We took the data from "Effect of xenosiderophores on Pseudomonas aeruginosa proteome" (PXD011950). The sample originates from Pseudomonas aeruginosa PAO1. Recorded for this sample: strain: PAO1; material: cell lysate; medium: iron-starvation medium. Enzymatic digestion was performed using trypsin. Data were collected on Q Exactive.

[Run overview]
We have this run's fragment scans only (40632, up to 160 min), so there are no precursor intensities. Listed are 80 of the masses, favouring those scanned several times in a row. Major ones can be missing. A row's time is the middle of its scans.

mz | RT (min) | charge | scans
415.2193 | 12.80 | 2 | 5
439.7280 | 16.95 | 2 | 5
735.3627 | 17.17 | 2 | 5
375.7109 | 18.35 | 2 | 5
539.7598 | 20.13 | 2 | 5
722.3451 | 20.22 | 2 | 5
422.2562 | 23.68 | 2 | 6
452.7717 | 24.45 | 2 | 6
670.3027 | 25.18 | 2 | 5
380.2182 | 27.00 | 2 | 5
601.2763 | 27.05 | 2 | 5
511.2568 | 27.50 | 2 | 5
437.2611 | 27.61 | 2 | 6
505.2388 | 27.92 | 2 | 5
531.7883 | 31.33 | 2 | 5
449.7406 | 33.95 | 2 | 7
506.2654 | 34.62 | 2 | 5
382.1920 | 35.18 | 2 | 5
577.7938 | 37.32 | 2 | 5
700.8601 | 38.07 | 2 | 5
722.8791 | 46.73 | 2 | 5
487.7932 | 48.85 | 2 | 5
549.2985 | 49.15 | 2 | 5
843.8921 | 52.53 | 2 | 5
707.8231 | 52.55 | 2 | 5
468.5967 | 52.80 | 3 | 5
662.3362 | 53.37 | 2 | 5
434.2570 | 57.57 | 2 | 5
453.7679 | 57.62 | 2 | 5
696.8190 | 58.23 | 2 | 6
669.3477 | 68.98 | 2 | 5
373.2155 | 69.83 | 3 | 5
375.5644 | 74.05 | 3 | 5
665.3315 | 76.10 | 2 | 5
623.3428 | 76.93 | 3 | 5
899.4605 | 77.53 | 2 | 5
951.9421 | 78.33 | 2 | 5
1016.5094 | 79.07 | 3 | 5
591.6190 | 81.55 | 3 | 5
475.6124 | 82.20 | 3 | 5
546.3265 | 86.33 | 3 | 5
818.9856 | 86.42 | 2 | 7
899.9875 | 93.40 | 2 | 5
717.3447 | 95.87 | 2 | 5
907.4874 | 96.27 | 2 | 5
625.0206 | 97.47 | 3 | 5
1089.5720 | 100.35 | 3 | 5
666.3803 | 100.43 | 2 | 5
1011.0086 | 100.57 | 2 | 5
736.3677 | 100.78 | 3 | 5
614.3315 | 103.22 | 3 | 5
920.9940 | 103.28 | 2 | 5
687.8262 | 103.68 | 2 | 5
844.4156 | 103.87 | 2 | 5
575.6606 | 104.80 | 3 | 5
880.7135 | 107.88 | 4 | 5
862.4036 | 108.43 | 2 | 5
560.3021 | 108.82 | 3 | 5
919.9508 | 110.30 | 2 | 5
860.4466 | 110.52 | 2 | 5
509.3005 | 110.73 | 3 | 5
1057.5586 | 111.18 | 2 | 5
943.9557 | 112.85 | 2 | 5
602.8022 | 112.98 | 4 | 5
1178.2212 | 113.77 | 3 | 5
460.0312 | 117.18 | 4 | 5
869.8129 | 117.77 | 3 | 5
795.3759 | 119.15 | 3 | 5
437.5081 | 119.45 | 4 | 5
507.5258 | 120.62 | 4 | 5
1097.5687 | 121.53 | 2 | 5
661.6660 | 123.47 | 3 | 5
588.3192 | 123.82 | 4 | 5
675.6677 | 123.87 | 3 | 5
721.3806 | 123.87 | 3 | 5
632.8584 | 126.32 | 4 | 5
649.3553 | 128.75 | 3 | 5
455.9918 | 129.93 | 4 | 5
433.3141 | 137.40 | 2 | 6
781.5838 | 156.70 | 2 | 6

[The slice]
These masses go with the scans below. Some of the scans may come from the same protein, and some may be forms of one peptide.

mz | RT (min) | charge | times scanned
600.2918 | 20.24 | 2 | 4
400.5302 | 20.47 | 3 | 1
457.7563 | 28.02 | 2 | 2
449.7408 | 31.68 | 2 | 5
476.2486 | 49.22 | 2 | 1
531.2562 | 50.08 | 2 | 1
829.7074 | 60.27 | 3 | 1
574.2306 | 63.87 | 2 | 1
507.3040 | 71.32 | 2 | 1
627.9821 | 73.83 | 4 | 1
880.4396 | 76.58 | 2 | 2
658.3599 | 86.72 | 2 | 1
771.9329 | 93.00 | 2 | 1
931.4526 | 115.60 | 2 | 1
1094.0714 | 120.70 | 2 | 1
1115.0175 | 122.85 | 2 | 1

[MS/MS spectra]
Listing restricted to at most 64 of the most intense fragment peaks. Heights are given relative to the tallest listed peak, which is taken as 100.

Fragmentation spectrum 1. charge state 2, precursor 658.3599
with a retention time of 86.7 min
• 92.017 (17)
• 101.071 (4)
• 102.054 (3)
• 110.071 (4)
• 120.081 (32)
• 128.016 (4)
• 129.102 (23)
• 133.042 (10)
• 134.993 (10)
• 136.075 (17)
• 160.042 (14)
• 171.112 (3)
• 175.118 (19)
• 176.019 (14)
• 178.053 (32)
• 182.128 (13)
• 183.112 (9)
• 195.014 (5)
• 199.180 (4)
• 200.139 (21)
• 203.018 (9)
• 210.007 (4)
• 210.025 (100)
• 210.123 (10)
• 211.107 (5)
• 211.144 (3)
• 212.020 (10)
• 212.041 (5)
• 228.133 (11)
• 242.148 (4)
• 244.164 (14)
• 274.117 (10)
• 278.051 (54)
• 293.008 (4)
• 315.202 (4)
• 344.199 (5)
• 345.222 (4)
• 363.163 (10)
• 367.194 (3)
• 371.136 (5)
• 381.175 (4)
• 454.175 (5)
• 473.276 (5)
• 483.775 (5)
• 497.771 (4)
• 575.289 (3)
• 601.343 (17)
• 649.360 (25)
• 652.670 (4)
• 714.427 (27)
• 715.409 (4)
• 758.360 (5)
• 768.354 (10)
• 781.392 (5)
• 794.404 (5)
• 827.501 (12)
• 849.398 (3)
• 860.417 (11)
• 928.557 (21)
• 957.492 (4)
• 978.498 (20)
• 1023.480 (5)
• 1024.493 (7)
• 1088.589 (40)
Sequence: QVC(cam)TLLQQGLR (prob. 0.99)
Interpreted peaks: 175.118 [y1]; 345.222 [y3]; 473.276 [y4]; 601.343 [y5]; 714.427 [y6]; 827.501 [y7]; 928.557 [y8]; 1088.589 [y9]; 228.133 [b2]; 210.123 [b2-H2O]; 211.107 [b2-NH3]; 371.136 [b3-NH3]; 101.071 [a1]; 200.139 [a2]; 649.360 [p-H2O²⁺]; 133.042 [imm C(cam)]

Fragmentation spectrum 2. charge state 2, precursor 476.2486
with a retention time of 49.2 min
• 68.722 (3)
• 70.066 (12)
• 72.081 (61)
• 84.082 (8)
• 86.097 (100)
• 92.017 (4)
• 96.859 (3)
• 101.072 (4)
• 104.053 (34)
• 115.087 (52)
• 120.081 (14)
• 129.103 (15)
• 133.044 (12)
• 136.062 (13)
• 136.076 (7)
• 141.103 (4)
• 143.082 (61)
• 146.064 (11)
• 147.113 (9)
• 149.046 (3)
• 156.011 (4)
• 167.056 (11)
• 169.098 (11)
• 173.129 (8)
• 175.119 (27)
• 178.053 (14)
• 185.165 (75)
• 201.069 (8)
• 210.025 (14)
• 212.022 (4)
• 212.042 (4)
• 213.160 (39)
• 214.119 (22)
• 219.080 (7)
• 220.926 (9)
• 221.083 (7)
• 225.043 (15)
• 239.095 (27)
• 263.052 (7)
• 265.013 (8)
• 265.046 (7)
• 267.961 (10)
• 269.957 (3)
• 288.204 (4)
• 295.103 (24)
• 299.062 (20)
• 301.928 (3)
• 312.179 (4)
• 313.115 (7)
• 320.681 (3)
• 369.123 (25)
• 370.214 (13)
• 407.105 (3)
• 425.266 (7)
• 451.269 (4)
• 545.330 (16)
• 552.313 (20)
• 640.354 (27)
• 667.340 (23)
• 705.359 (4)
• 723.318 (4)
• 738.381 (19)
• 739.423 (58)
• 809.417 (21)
Sequence: AAAADTYIR (prob. 0.99)
Interpreted peaks: 175.119 [y1]; 288.204 [y2]; 451.269 [y3]; 552.313 [y4]; 667.340 [y5]; 738.381 [y6]; 809.417 [y7]; 143.082 [b2]; 214.119 [b3]; 115.087 [a2]; 86.097 [imm L/I]; 136.076 [imm Y]

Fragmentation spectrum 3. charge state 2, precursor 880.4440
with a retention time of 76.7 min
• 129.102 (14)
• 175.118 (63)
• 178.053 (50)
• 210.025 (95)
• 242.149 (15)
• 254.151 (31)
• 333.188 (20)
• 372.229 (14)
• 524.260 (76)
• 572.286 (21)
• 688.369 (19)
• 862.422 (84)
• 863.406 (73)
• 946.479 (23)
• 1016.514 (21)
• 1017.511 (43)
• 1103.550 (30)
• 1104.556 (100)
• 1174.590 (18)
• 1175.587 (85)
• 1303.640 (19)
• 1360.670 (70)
Sequence: AGIGTGQASAEQVQQWK via the M+1 peak (prob. 0.90)
Interpreted peaks: 333.188 [y2]; 688.369 [y5]; 1016.514 [y8]; 1103.550 [y9]; 1174.590 [y10]; 242.149 [b3]; 129.102 [y1-H2O]; 572.286 [y4-NH3]; 1017.511 [y8 13C]; 1104.556 [y9 13C]; 1175.587 [y10 13C]

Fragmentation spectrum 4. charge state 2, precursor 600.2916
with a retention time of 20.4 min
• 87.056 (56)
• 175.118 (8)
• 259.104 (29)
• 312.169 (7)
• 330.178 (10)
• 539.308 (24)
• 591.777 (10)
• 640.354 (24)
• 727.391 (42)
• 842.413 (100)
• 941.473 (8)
Sequence: GSNVDSTHQVR (prob. 0.99)
Interpreted peaks: 175.118 [y1]; 539.308 [y4]; 640.354 [y5]; 727.391 [y6]; 842.413 [y7]; 941.473 [y8]; 259.104 [b3]; 312.169 [y5-NH3²⁺]; 591.777 [p-NH3²⁺]; 87.056 [imm N]

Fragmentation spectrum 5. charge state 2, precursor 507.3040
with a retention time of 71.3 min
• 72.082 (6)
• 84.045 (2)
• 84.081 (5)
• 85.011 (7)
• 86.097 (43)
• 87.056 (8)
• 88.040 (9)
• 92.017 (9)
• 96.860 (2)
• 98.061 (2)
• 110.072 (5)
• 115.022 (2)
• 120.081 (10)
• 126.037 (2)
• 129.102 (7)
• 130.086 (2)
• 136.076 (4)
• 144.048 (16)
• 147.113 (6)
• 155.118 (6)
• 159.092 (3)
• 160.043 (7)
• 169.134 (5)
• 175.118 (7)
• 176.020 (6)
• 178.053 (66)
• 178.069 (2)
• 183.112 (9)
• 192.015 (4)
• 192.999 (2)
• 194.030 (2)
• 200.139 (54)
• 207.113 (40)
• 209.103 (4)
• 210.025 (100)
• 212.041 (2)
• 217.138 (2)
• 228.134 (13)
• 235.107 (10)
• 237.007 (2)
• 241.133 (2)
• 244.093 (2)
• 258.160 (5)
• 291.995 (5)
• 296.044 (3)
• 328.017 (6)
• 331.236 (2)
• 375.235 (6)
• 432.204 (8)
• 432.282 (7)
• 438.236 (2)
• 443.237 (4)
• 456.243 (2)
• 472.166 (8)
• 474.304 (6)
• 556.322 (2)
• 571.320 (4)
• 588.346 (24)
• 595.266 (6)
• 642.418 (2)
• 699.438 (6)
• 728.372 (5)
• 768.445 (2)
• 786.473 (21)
Sequence: NLSGPITIAK (prob. 0.99)
Interpreted peaks: 147.113 [y1]; 331.236 [y3]; 432.282 [y4]; 642.418 [y6]; 699.438 [y7]; 786.473 [y8]; 228.134 [b2]; 129.102 [y1-H2O]; 130.086 [y1-NH3]; 87.056 [a1]; 200.139 [a2]; 84.081 [imm K-NH3]; 86.097 [imm L/I]

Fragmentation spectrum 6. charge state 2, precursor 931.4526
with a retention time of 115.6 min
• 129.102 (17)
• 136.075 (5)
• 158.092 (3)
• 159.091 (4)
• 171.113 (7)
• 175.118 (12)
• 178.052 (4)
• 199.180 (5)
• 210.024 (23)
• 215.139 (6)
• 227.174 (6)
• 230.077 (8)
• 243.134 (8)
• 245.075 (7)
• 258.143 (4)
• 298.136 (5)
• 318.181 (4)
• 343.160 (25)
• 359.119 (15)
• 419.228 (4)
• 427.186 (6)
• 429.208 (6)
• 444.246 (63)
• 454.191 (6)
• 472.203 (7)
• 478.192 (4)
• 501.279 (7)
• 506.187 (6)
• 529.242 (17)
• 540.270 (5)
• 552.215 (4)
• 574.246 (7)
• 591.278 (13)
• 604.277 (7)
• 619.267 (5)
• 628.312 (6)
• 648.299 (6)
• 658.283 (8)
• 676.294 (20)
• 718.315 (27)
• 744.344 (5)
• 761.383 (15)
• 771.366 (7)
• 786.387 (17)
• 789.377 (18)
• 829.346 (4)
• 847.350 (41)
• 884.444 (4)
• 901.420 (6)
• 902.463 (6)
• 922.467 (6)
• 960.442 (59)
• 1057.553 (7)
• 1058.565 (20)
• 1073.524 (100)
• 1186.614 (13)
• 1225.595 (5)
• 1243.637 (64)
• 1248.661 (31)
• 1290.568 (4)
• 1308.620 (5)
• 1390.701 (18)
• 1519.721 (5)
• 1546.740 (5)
Sequence: LGGDEFGILLENC(cam)PAEK (prob. 0.99)
Interpreted peaks: 444.246 [y4]; 604.277 [y5]; 718.315 [y6]; 847.350 [y7]; 960.442 [y8]; 1073.524 [y9]; 1186.614 [y10]; 1243.637 [y11]; 1390.701 [y12]; 1519.721 [y13]; 171.113 [b2]; 343.160 [b4]; 472.203 [b5]; 619.267 [b6]; 676.294 [b7]; 789.377 [b8]; 902.463 [b9]; 129.102 [y1-H2O]; 258.143 [y2-H2O]; 829.346 [y7-H2O]; 454.191 [b5-H2O]; 658.283 [b7-H2O]; 771.366 [b8-H2O]; 884.444 [b9-H2O]; 591.278 [a6]; 648.299 [a7]; 761.383 [a8]; 199.180 [int IL-CO]; 215.139 [int LE-CO]; 227.174 [int IL]; 230.077 [int GGD]; 243.134 [int LE]; 245.075 [int DE]; 318.181 [int FGI]; 359.119 [int GGDE]

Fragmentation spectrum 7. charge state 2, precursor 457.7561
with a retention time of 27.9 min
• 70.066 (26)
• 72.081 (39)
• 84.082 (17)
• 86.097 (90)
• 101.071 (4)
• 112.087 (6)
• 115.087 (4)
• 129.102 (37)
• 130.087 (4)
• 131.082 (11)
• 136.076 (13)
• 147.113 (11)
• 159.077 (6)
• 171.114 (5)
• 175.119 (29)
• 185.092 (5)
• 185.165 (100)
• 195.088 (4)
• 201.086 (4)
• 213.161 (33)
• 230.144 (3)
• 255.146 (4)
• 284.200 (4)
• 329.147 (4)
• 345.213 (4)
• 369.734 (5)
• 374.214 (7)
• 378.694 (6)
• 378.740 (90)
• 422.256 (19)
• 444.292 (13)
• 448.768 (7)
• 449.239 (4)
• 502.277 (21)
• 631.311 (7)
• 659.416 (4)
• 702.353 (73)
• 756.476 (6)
Sequence: LVAEQAQR (prob. 0.99)
Interpreted peaks: 175.119 [y1]; 374.214 [y3]; 502.277 [y4]; 631.311 [y5]; 702.353 [y6]; 213.161 [b2]; 284.200 [b3]; 185.165 [a2]; 449.239 [p-NH3²⁺]; 171.114 [int VA]; 201.086 [int AE]; 329.147 [int AEQ]; 72.081 [imm V]; 86.097 [imm L/I]; 101.071 [imm Q]; 112.087 [imm R-NH3]

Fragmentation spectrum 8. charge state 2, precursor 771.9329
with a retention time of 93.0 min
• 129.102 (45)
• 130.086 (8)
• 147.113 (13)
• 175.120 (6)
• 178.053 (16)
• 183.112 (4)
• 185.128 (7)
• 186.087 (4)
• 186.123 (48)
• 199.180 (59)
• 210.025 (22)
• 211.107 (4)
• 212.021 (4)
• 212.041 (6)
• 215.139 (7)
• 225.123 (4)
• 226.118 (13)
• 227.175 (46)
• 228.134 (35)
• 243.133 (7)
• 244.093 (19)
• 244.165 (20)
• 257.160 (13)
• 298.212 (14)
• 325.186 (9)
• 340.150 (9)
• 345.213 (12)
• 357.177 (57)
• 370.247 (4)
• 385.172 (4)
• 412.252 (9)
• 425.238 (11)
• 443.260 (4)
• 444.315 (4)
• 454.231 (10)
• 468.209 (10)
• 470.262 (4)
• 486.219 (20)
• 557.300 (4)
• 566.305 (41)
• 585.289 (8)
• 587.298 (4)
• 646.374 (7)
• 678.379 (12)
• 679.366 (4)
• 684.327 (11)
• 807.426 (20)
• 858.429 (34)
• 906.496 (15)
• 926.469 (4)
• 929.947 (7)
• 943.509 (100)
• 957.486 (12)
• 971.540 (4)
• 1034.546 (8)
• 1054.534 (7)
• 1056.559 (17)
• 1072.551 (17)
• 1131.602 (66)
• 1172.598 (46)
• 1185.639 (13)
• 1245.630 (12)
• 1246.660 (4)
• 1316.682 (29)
Sequence: IIANPQVEFSVTPK (prob. 0.99)
Interpreted peaks: 147.113 [y1]; 244.165 [y2]; 345.213 [y3]; 678.379 [y6]; 807.426 [y7]; 906.496 [y8]; 1034.546 [y9]; 1131.602 [y10]; 566.305 [y10²⁺]; 1316.682 [y12]; 227.175 [b2]; 298.212 [b3]; 412.252 [b4]; 129.102 [y1-H2O]; 130.086 [y1-NH3]; 557.300 [y10-H2O²⁺]; 199.180 [a2]; 325.186 [int PQV]; 357.177 [int QVE]; 454.231 [int PQVE]

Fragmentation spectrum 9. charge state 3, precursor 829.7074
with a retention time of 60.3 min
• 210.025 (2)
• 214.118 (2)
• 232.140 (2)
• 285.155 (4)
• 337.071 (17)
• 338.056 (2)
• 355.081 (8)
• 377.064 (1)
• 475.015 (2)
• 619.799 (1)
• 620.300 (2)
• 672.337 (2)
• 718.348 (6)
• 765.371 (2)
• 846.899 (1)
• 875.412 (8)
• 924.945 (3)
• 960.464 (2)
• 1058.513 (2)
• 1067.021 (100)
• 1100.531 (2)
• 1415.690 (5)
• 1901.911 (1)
Sequence: unknown

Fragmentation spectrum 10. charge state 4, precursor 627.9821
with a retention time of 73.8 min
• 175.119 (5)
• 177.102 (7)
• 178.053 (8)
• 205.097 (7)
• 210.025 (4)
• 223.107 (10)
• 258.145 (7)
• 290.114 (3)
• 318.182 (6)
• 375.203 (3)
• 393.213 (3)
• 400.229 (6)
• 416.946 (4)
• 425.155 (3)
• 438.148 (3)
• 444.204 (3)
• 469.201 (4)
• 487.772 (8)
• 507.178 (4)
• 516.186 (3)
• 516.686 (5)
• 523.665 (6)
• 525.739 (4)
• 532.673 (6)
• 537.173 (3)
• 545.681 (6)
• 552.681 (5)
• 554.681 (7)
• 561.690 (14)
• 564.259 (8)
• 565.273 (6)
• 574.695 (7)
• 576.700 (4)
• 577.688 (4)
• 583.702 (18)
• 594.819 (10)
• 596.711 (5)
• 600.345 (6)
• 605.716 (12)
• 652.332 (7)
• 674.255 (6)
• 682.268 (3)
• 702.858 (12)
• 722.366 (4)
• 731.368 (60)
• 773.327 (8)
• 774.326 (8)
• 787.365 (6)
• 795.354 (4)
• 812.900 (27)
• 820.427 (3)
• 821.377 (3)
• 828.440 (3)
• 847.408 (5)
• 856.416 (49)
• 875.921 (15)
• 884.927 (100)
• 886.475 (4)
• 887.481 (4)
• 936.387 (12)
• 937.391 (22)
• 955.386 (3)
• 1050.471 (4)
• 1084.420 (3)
Sequence: not identified

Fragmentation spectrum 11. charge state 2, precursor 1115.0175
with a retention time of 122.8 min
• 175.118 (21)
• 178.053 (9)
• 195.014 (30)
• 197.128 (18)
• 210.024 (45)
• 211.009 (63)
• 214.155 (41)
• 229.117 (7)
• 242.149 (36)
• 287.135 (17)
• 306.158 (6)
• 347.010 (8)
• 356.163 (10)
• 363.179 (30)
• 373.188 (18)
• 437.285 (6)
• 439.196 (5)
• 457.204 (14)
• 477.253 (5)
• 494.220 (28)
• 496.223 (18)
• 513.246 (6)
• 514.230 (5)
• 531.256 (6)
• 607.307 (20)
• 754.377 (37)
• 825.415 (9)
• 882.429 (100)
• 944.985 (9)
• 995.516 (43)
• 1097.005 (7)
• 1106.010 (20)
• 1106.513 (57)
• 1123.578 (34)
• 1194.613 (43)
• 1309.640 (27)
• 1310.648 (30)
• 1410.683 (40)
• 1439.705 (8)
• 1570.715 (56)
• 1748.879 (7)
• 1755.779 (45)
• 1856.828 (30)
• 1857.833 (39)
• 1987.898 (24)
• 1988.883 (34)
Sequence: QIMTGQC(cam)TDAQIGAFLMGMR (prob. 0.99)
Interpreted peaks: 175.118 [y1]; 306.158 [y2]; 363.179 [y3]; 494.220 [y4]; 607.307 [y5]; 754.377 [y6]; 825.415 [y7]; 882.429 [y8]; 995.516 [y9]; 1123.578 [y10]; 1194.613 [y11]; 1309.640 [y12]; 1410.683 [y13]; 1570.715 [y14]; 1755.779 [y16]; 1856.828 [y17]; 1987.898 [y18]; 242.149 [b2]; 373.188 [b3]; 531.256 [b5]; 356.163 [b3-NH3]; 457.204 [b4-NH3]; 513.246 [b5-H2O]; 514.230 [b5-NH3]; 214.155 [a2]; 1106.010 [p-H2O²⁺]; 1106.513 [p-NH3²⁺]; 287.135 [int TGQ]; 1310.648 [y12 13C]; 1857.833 [y17 13C]

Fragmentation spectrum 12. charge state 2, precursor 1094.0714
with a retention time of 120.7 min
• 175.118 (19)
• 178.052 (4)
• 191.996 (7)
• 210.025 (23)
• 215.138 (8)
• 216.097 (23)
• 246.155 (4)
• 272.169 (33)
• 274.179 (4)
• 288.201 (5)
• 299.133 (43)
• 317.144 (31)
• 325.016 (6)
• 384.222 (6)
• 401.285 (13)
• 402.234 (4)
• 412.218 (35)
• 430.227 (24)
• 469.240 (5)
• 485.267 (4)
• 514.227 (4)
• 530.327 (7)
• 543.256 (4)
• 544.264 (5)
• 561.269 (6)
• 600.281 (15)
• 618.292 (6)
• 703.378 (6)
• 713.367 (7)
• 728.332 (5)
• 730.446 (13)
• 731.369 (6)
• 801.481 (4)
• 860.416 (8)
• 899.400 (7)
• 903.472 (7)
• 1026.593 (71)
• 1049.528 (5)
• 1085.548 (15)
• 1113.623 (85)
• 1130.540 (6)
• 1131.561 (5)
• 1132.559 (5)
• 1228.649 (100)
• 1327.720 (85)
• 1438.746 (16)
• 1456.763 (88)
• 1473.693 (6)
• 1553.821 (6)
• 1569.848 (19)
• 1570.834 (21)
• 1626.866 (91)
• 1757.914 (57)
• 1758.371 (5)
Sequence: SQTLMGLEVDSPQASLELIR (prob. 0.99)
Interpreted peaks: 175.118 [y1]; 288.201 [y2]; 401.285 [y3]; 530.327 [y4]; 730.446 [y6]; 801.481 [y7]; 1026.593 [y9]; 1113.623 [y10]; 1228.649 [y11]; 1327.720 [y12]; 1456.763 [y13]; 1569.848 [y14]; 1626.866 [y15]; 1757.914 [y16]; 216.097 [b2]; 317.144 [b3]; 430.227 [b4]; 561.269 [b5]; 618.292 [b6]; 731.369 [b7]; 860.416 [b8]; 1438.746 [y13-H2O]; 299.133 [b3-H2O]; 412.218 [b4-H2O]; 543.256 [b5-H2O]; 600.281 [b6-H2O]; 713.367 [b7-H2O]; 402.234 [a4]; 703.378 [a7]; 1085.548 [p-NH3²⁺]; 215.138 [int TL]

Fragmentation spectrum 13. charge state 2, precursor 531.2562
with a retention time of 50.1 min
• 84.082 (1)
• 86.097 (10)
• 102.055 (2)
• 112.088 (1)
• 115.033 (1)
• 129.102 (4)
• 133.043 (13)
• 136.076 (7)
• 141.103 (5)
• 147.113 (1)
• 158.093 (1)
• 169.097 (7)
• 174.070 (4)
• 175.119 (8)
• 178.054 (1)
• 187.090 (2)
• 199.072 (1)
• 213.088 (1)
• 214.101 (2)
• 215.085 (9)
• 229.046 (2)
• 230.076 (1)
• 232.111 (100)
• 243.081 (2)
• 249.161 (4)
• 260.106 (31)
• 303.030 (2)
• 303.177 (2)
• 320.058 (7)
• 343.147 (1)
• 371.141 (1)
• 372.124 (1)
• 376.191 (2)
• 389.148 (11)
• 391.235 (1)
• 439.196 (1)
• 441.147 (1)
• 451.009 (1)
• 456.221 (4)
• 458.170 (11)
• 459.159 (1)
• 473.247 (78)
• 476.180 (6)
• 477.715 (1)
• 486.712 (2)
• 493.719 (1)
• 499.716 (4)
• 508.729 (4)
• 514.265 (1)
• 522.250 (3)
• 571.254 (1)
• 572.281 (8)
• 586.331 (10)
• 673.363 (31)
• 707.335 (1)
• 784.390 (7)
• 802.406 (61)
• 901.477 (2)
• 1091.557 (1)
Sequence: C(cam)VESLPGSGR (prob. 0.99)
Interpreted peaks: 175.119 [y1]; 376.191 [y4]; 473.247 [y5]; 586.331 [y6]; 673.363 [y7]; 802.406 [y8]; 901.477 [y9]; 260.106 [b2]; 389.148 [b3]; 476.180 [b4]; 158.093 [y1-NH3]; 456.221 [y5-NH3]; 784.390 [y8-H2O]; 371.141 [b3-H2O]; 458.170 [b4-H2O]; 571.254 [b5-H2O]; 133.043 [a1]; 232.111 [a2]; 522.250 [p-H2O²⁺]; 86.097 [imm L/I]; 102.055 [imm E]; 112.088 [imm R-NH3]

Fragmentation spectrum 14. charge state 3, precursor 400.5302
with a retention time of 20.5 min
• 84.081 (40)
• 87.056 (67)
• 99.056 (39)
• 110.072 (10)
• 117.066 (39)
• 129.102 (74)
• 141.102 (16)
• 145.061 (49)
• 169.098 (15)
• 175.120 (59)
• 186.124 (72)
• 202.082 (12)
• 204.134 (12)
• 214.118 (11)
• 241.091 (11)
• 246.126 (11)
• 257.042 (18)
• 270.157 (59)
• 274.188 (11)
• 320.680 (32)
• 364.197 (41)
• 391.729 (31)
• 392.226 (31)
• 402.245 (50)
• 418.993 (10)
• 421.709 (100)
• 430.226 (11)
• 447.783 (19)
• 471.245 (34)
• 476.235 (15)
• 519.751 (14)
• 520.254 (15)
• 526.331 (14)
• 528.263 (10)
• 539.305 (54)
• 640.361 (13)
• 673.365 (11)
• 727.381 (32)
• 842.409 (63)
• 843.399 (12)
The same neutral mass as scan 4, in a different charge state and at about the same time. The peaks in common include scan 4's y1, y4, y5, y6 and y7.
Sequence: GSNVDSTHQVR (prob. 0.99)
Interpreted peaks: 175.120 [y1]; 274.188 [y2]; 402.245 [y3]; 539.305 [y4]; 270.157 [y4²⁺]; 640.361 [y5]; 320.680 [y5²⁺]; 727.381 [y6]; 364.197 [y6²⁺]; 842.409 [y7]; 421.709 [y7²⁺]; 471.245 [y8²⁺]; 528.263 [y9²⁺]; 145.061 [b2]; 519.751 [y9-NH3²⁺]; 241.091 [b3-H2O]; 117.066 [a2]; 186.124 [int NV-CO]; 202.082 [int SN]; 214.118 [int NV]; 87.056 [imm N]; 110.072 [imm H]; 520.254 [y9-NH3²⁺ 13C]

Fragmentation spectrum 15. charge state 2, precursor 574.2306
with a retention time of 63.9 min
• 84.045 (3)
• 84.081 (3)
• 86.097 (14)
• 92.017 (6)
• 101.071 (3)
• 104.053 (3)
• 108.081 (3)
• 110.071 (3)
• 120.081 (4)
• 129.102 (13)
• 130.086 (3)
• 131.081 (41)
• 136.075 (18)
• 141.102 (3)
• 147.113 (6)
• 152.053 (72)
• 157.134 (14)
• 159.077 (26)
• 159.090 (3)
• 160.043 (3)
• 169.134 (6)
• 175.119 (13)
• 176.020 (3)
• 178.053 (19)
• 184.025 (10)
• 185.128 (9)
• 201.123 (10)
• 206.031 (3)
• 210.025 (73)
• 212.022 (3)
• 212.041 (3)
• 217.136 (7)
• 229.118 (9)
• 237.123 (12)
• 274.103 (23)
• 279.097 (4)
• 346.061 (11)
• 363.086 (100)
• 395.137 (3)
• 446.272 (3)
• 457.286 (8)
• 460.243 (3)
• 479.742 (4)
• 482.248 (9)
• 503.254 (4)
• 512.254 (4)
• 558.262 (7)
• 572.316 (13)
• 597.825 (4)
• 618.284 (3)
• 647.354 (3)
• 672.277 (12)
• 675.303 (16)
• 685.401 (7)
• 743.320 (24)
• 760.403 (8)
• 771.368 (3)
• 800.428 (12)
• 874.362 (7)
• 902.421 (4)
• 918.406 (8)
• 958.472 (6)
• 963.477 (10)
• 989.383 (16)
Sequence: SADMAC(cam)YMAK (prob. 0.99)
Interpreted peaks: 147.113 [y1]; 512.254 [y4]; 672.277 [y5]; 743.320 [y6]; 874.362 [y7]; 989.383 [y8]; 159.077 [b2]; 274.103 [b3]; 129.102 [y1-H2O]; 130.086 [y1-NH3]; 201.123 [y2-NH3]; 131.081 [a2]; 395.137 [int AC(cam)Y]; 84.081 [imm K-NH3]; 104.053 [imm M]; 136.075 [imm Y]

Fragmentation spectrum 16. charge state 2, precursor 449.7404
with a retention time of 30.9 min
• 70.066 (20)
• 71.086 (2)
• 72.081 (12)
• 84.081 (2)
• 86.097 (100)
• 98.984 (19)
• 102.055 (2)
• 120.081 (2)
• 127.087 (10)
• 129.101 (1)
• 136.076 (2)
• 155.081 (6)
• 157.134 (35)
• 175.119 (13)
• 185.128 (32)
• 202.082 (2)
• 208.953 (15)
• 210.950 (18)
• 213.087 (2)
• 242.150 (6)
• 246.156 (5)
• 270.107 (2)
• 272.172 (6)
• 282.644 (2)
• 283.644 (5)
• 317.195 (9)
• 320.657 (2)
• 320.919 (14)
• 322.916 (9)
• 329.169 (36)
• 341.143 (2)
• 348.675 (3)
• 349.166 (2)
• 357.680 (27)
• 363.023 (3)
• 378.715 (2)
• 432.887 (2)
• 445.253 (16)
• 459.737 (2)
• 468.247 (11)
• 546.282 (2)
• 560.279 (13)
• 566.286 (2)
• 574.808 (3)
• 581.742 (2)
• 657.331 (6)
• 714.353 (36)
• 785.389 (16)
Sequence: IAGPDQAAR (prob. 0.99)
Interpreted peaks: 175.119 [y1]; 246.156 [y2]; 317.195 [y3]; 445.253 [y4]; 560.279 [y5]; 657.331 [y6]; 329.169 [y6²⁺]; 714.353 [y7]; 357.680 [y7²⁺]; 785.389 [y8]; 185.128 [b2]; 242.150 [b3]; 320.657 [y6-NH3²⁺]; 348.675 [y7-H2O²⁺]; 349.166 [y7-NH3²⁺]; 157.134 [a2]; 127.087 [int GP-CO]; 155.081 [int GP]; 213.087 [int PD]; 270.107 [int GPD]; 341.143 [int PDQ]; 70.066 [imm P]; 86.097 [imm L/I]

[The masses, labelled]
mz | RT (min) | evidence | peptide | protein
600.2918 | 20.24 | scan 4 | GSNVDSTHQVR | PA3649
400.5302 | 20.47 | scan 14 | GSNVDSTHQVR | PA3649
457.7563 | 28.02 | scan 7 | LVAEQAQR | Saccharopine dehydrogenase NADP binding domain-containing protein (Q9HW39)
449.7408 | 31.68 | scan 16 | IAGPDQAAR | Saccharopine dehydrogenase NADP binding domain-containing protein (Q9HW39)
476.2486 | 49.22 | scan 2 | AAAADTYIR | ABC transporter substrate-binding protein (Q9I1G6)
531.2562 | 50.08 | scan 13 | C(cam)VESLPGSGR | Saccharopine dehydrogenase NADP binding domain-containing protein (Q9HW39)
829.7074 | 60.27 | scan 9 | no label | -
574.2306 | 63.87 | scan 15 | SADMAC(cam)YMAK | EAL domain-containing protein (Q9I580)
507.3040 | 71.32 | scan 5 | NLSGPITIAK | PA3649
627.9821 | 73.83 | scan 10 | no label | -
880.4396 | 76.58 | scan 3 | AGIGTGQASAEQVQQWK via the M+1 peak | EAL domain-containing protein (Q9I580)
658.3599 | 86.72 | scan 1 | QVC(cam)TLLQQGLR | EAL domain-containing protein (Q9I580)
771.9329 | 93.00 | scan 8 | IIANPQVEFSVTPK | ABC transporter substrate-binding protein (Q9I1G6)
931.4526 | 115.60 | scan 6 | LGGDEFGILLENC(cam)PAEK | EAL domain-containing protein (Q9I580)
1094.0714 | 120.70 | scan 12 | SQTLMGLEVDSPQASLELIR | trpD
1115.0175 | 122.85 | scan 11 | QIMTGQC(cam)TDAQIGAFLMGMR | trpD

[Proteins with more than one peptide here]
- Scans 1, 3, 6 and 15: 4 peptides of EAL domain-containing protein (PA0861, Q9I580). These scans cover residues 159-175, 434-444, 452-468 and 516-525 of its 818 residues.
- Scans 2 and 8: 2 peptides of ABC transporter substrate-binding protein (PA2309, Q9I1G6). These scans cover residues 269-277 and 291-304 of its 340 residues.
- Scans 4, 5 and 14: 2 peptides of Putative zinc metalloprotease PA3649 (PA3649, Q9HXY3). These scans cover residues 186-196 and 357-366 of its 450 residues.
- Scans 7, 13 and 16: 3 peptides of Saccharopine dehydrogenase NADP binding domain-containing protein (PA4362, Q9HW39). These scans cover residues 17-24, 267-275 and 338-347 of its 352 residues.
- Scans 11 and 12: 2 peptides of Anthranilate phosphoribosyltransferase (trpD, P20574). These scans cover residues 27-46 and 259-278 of its 349 residues.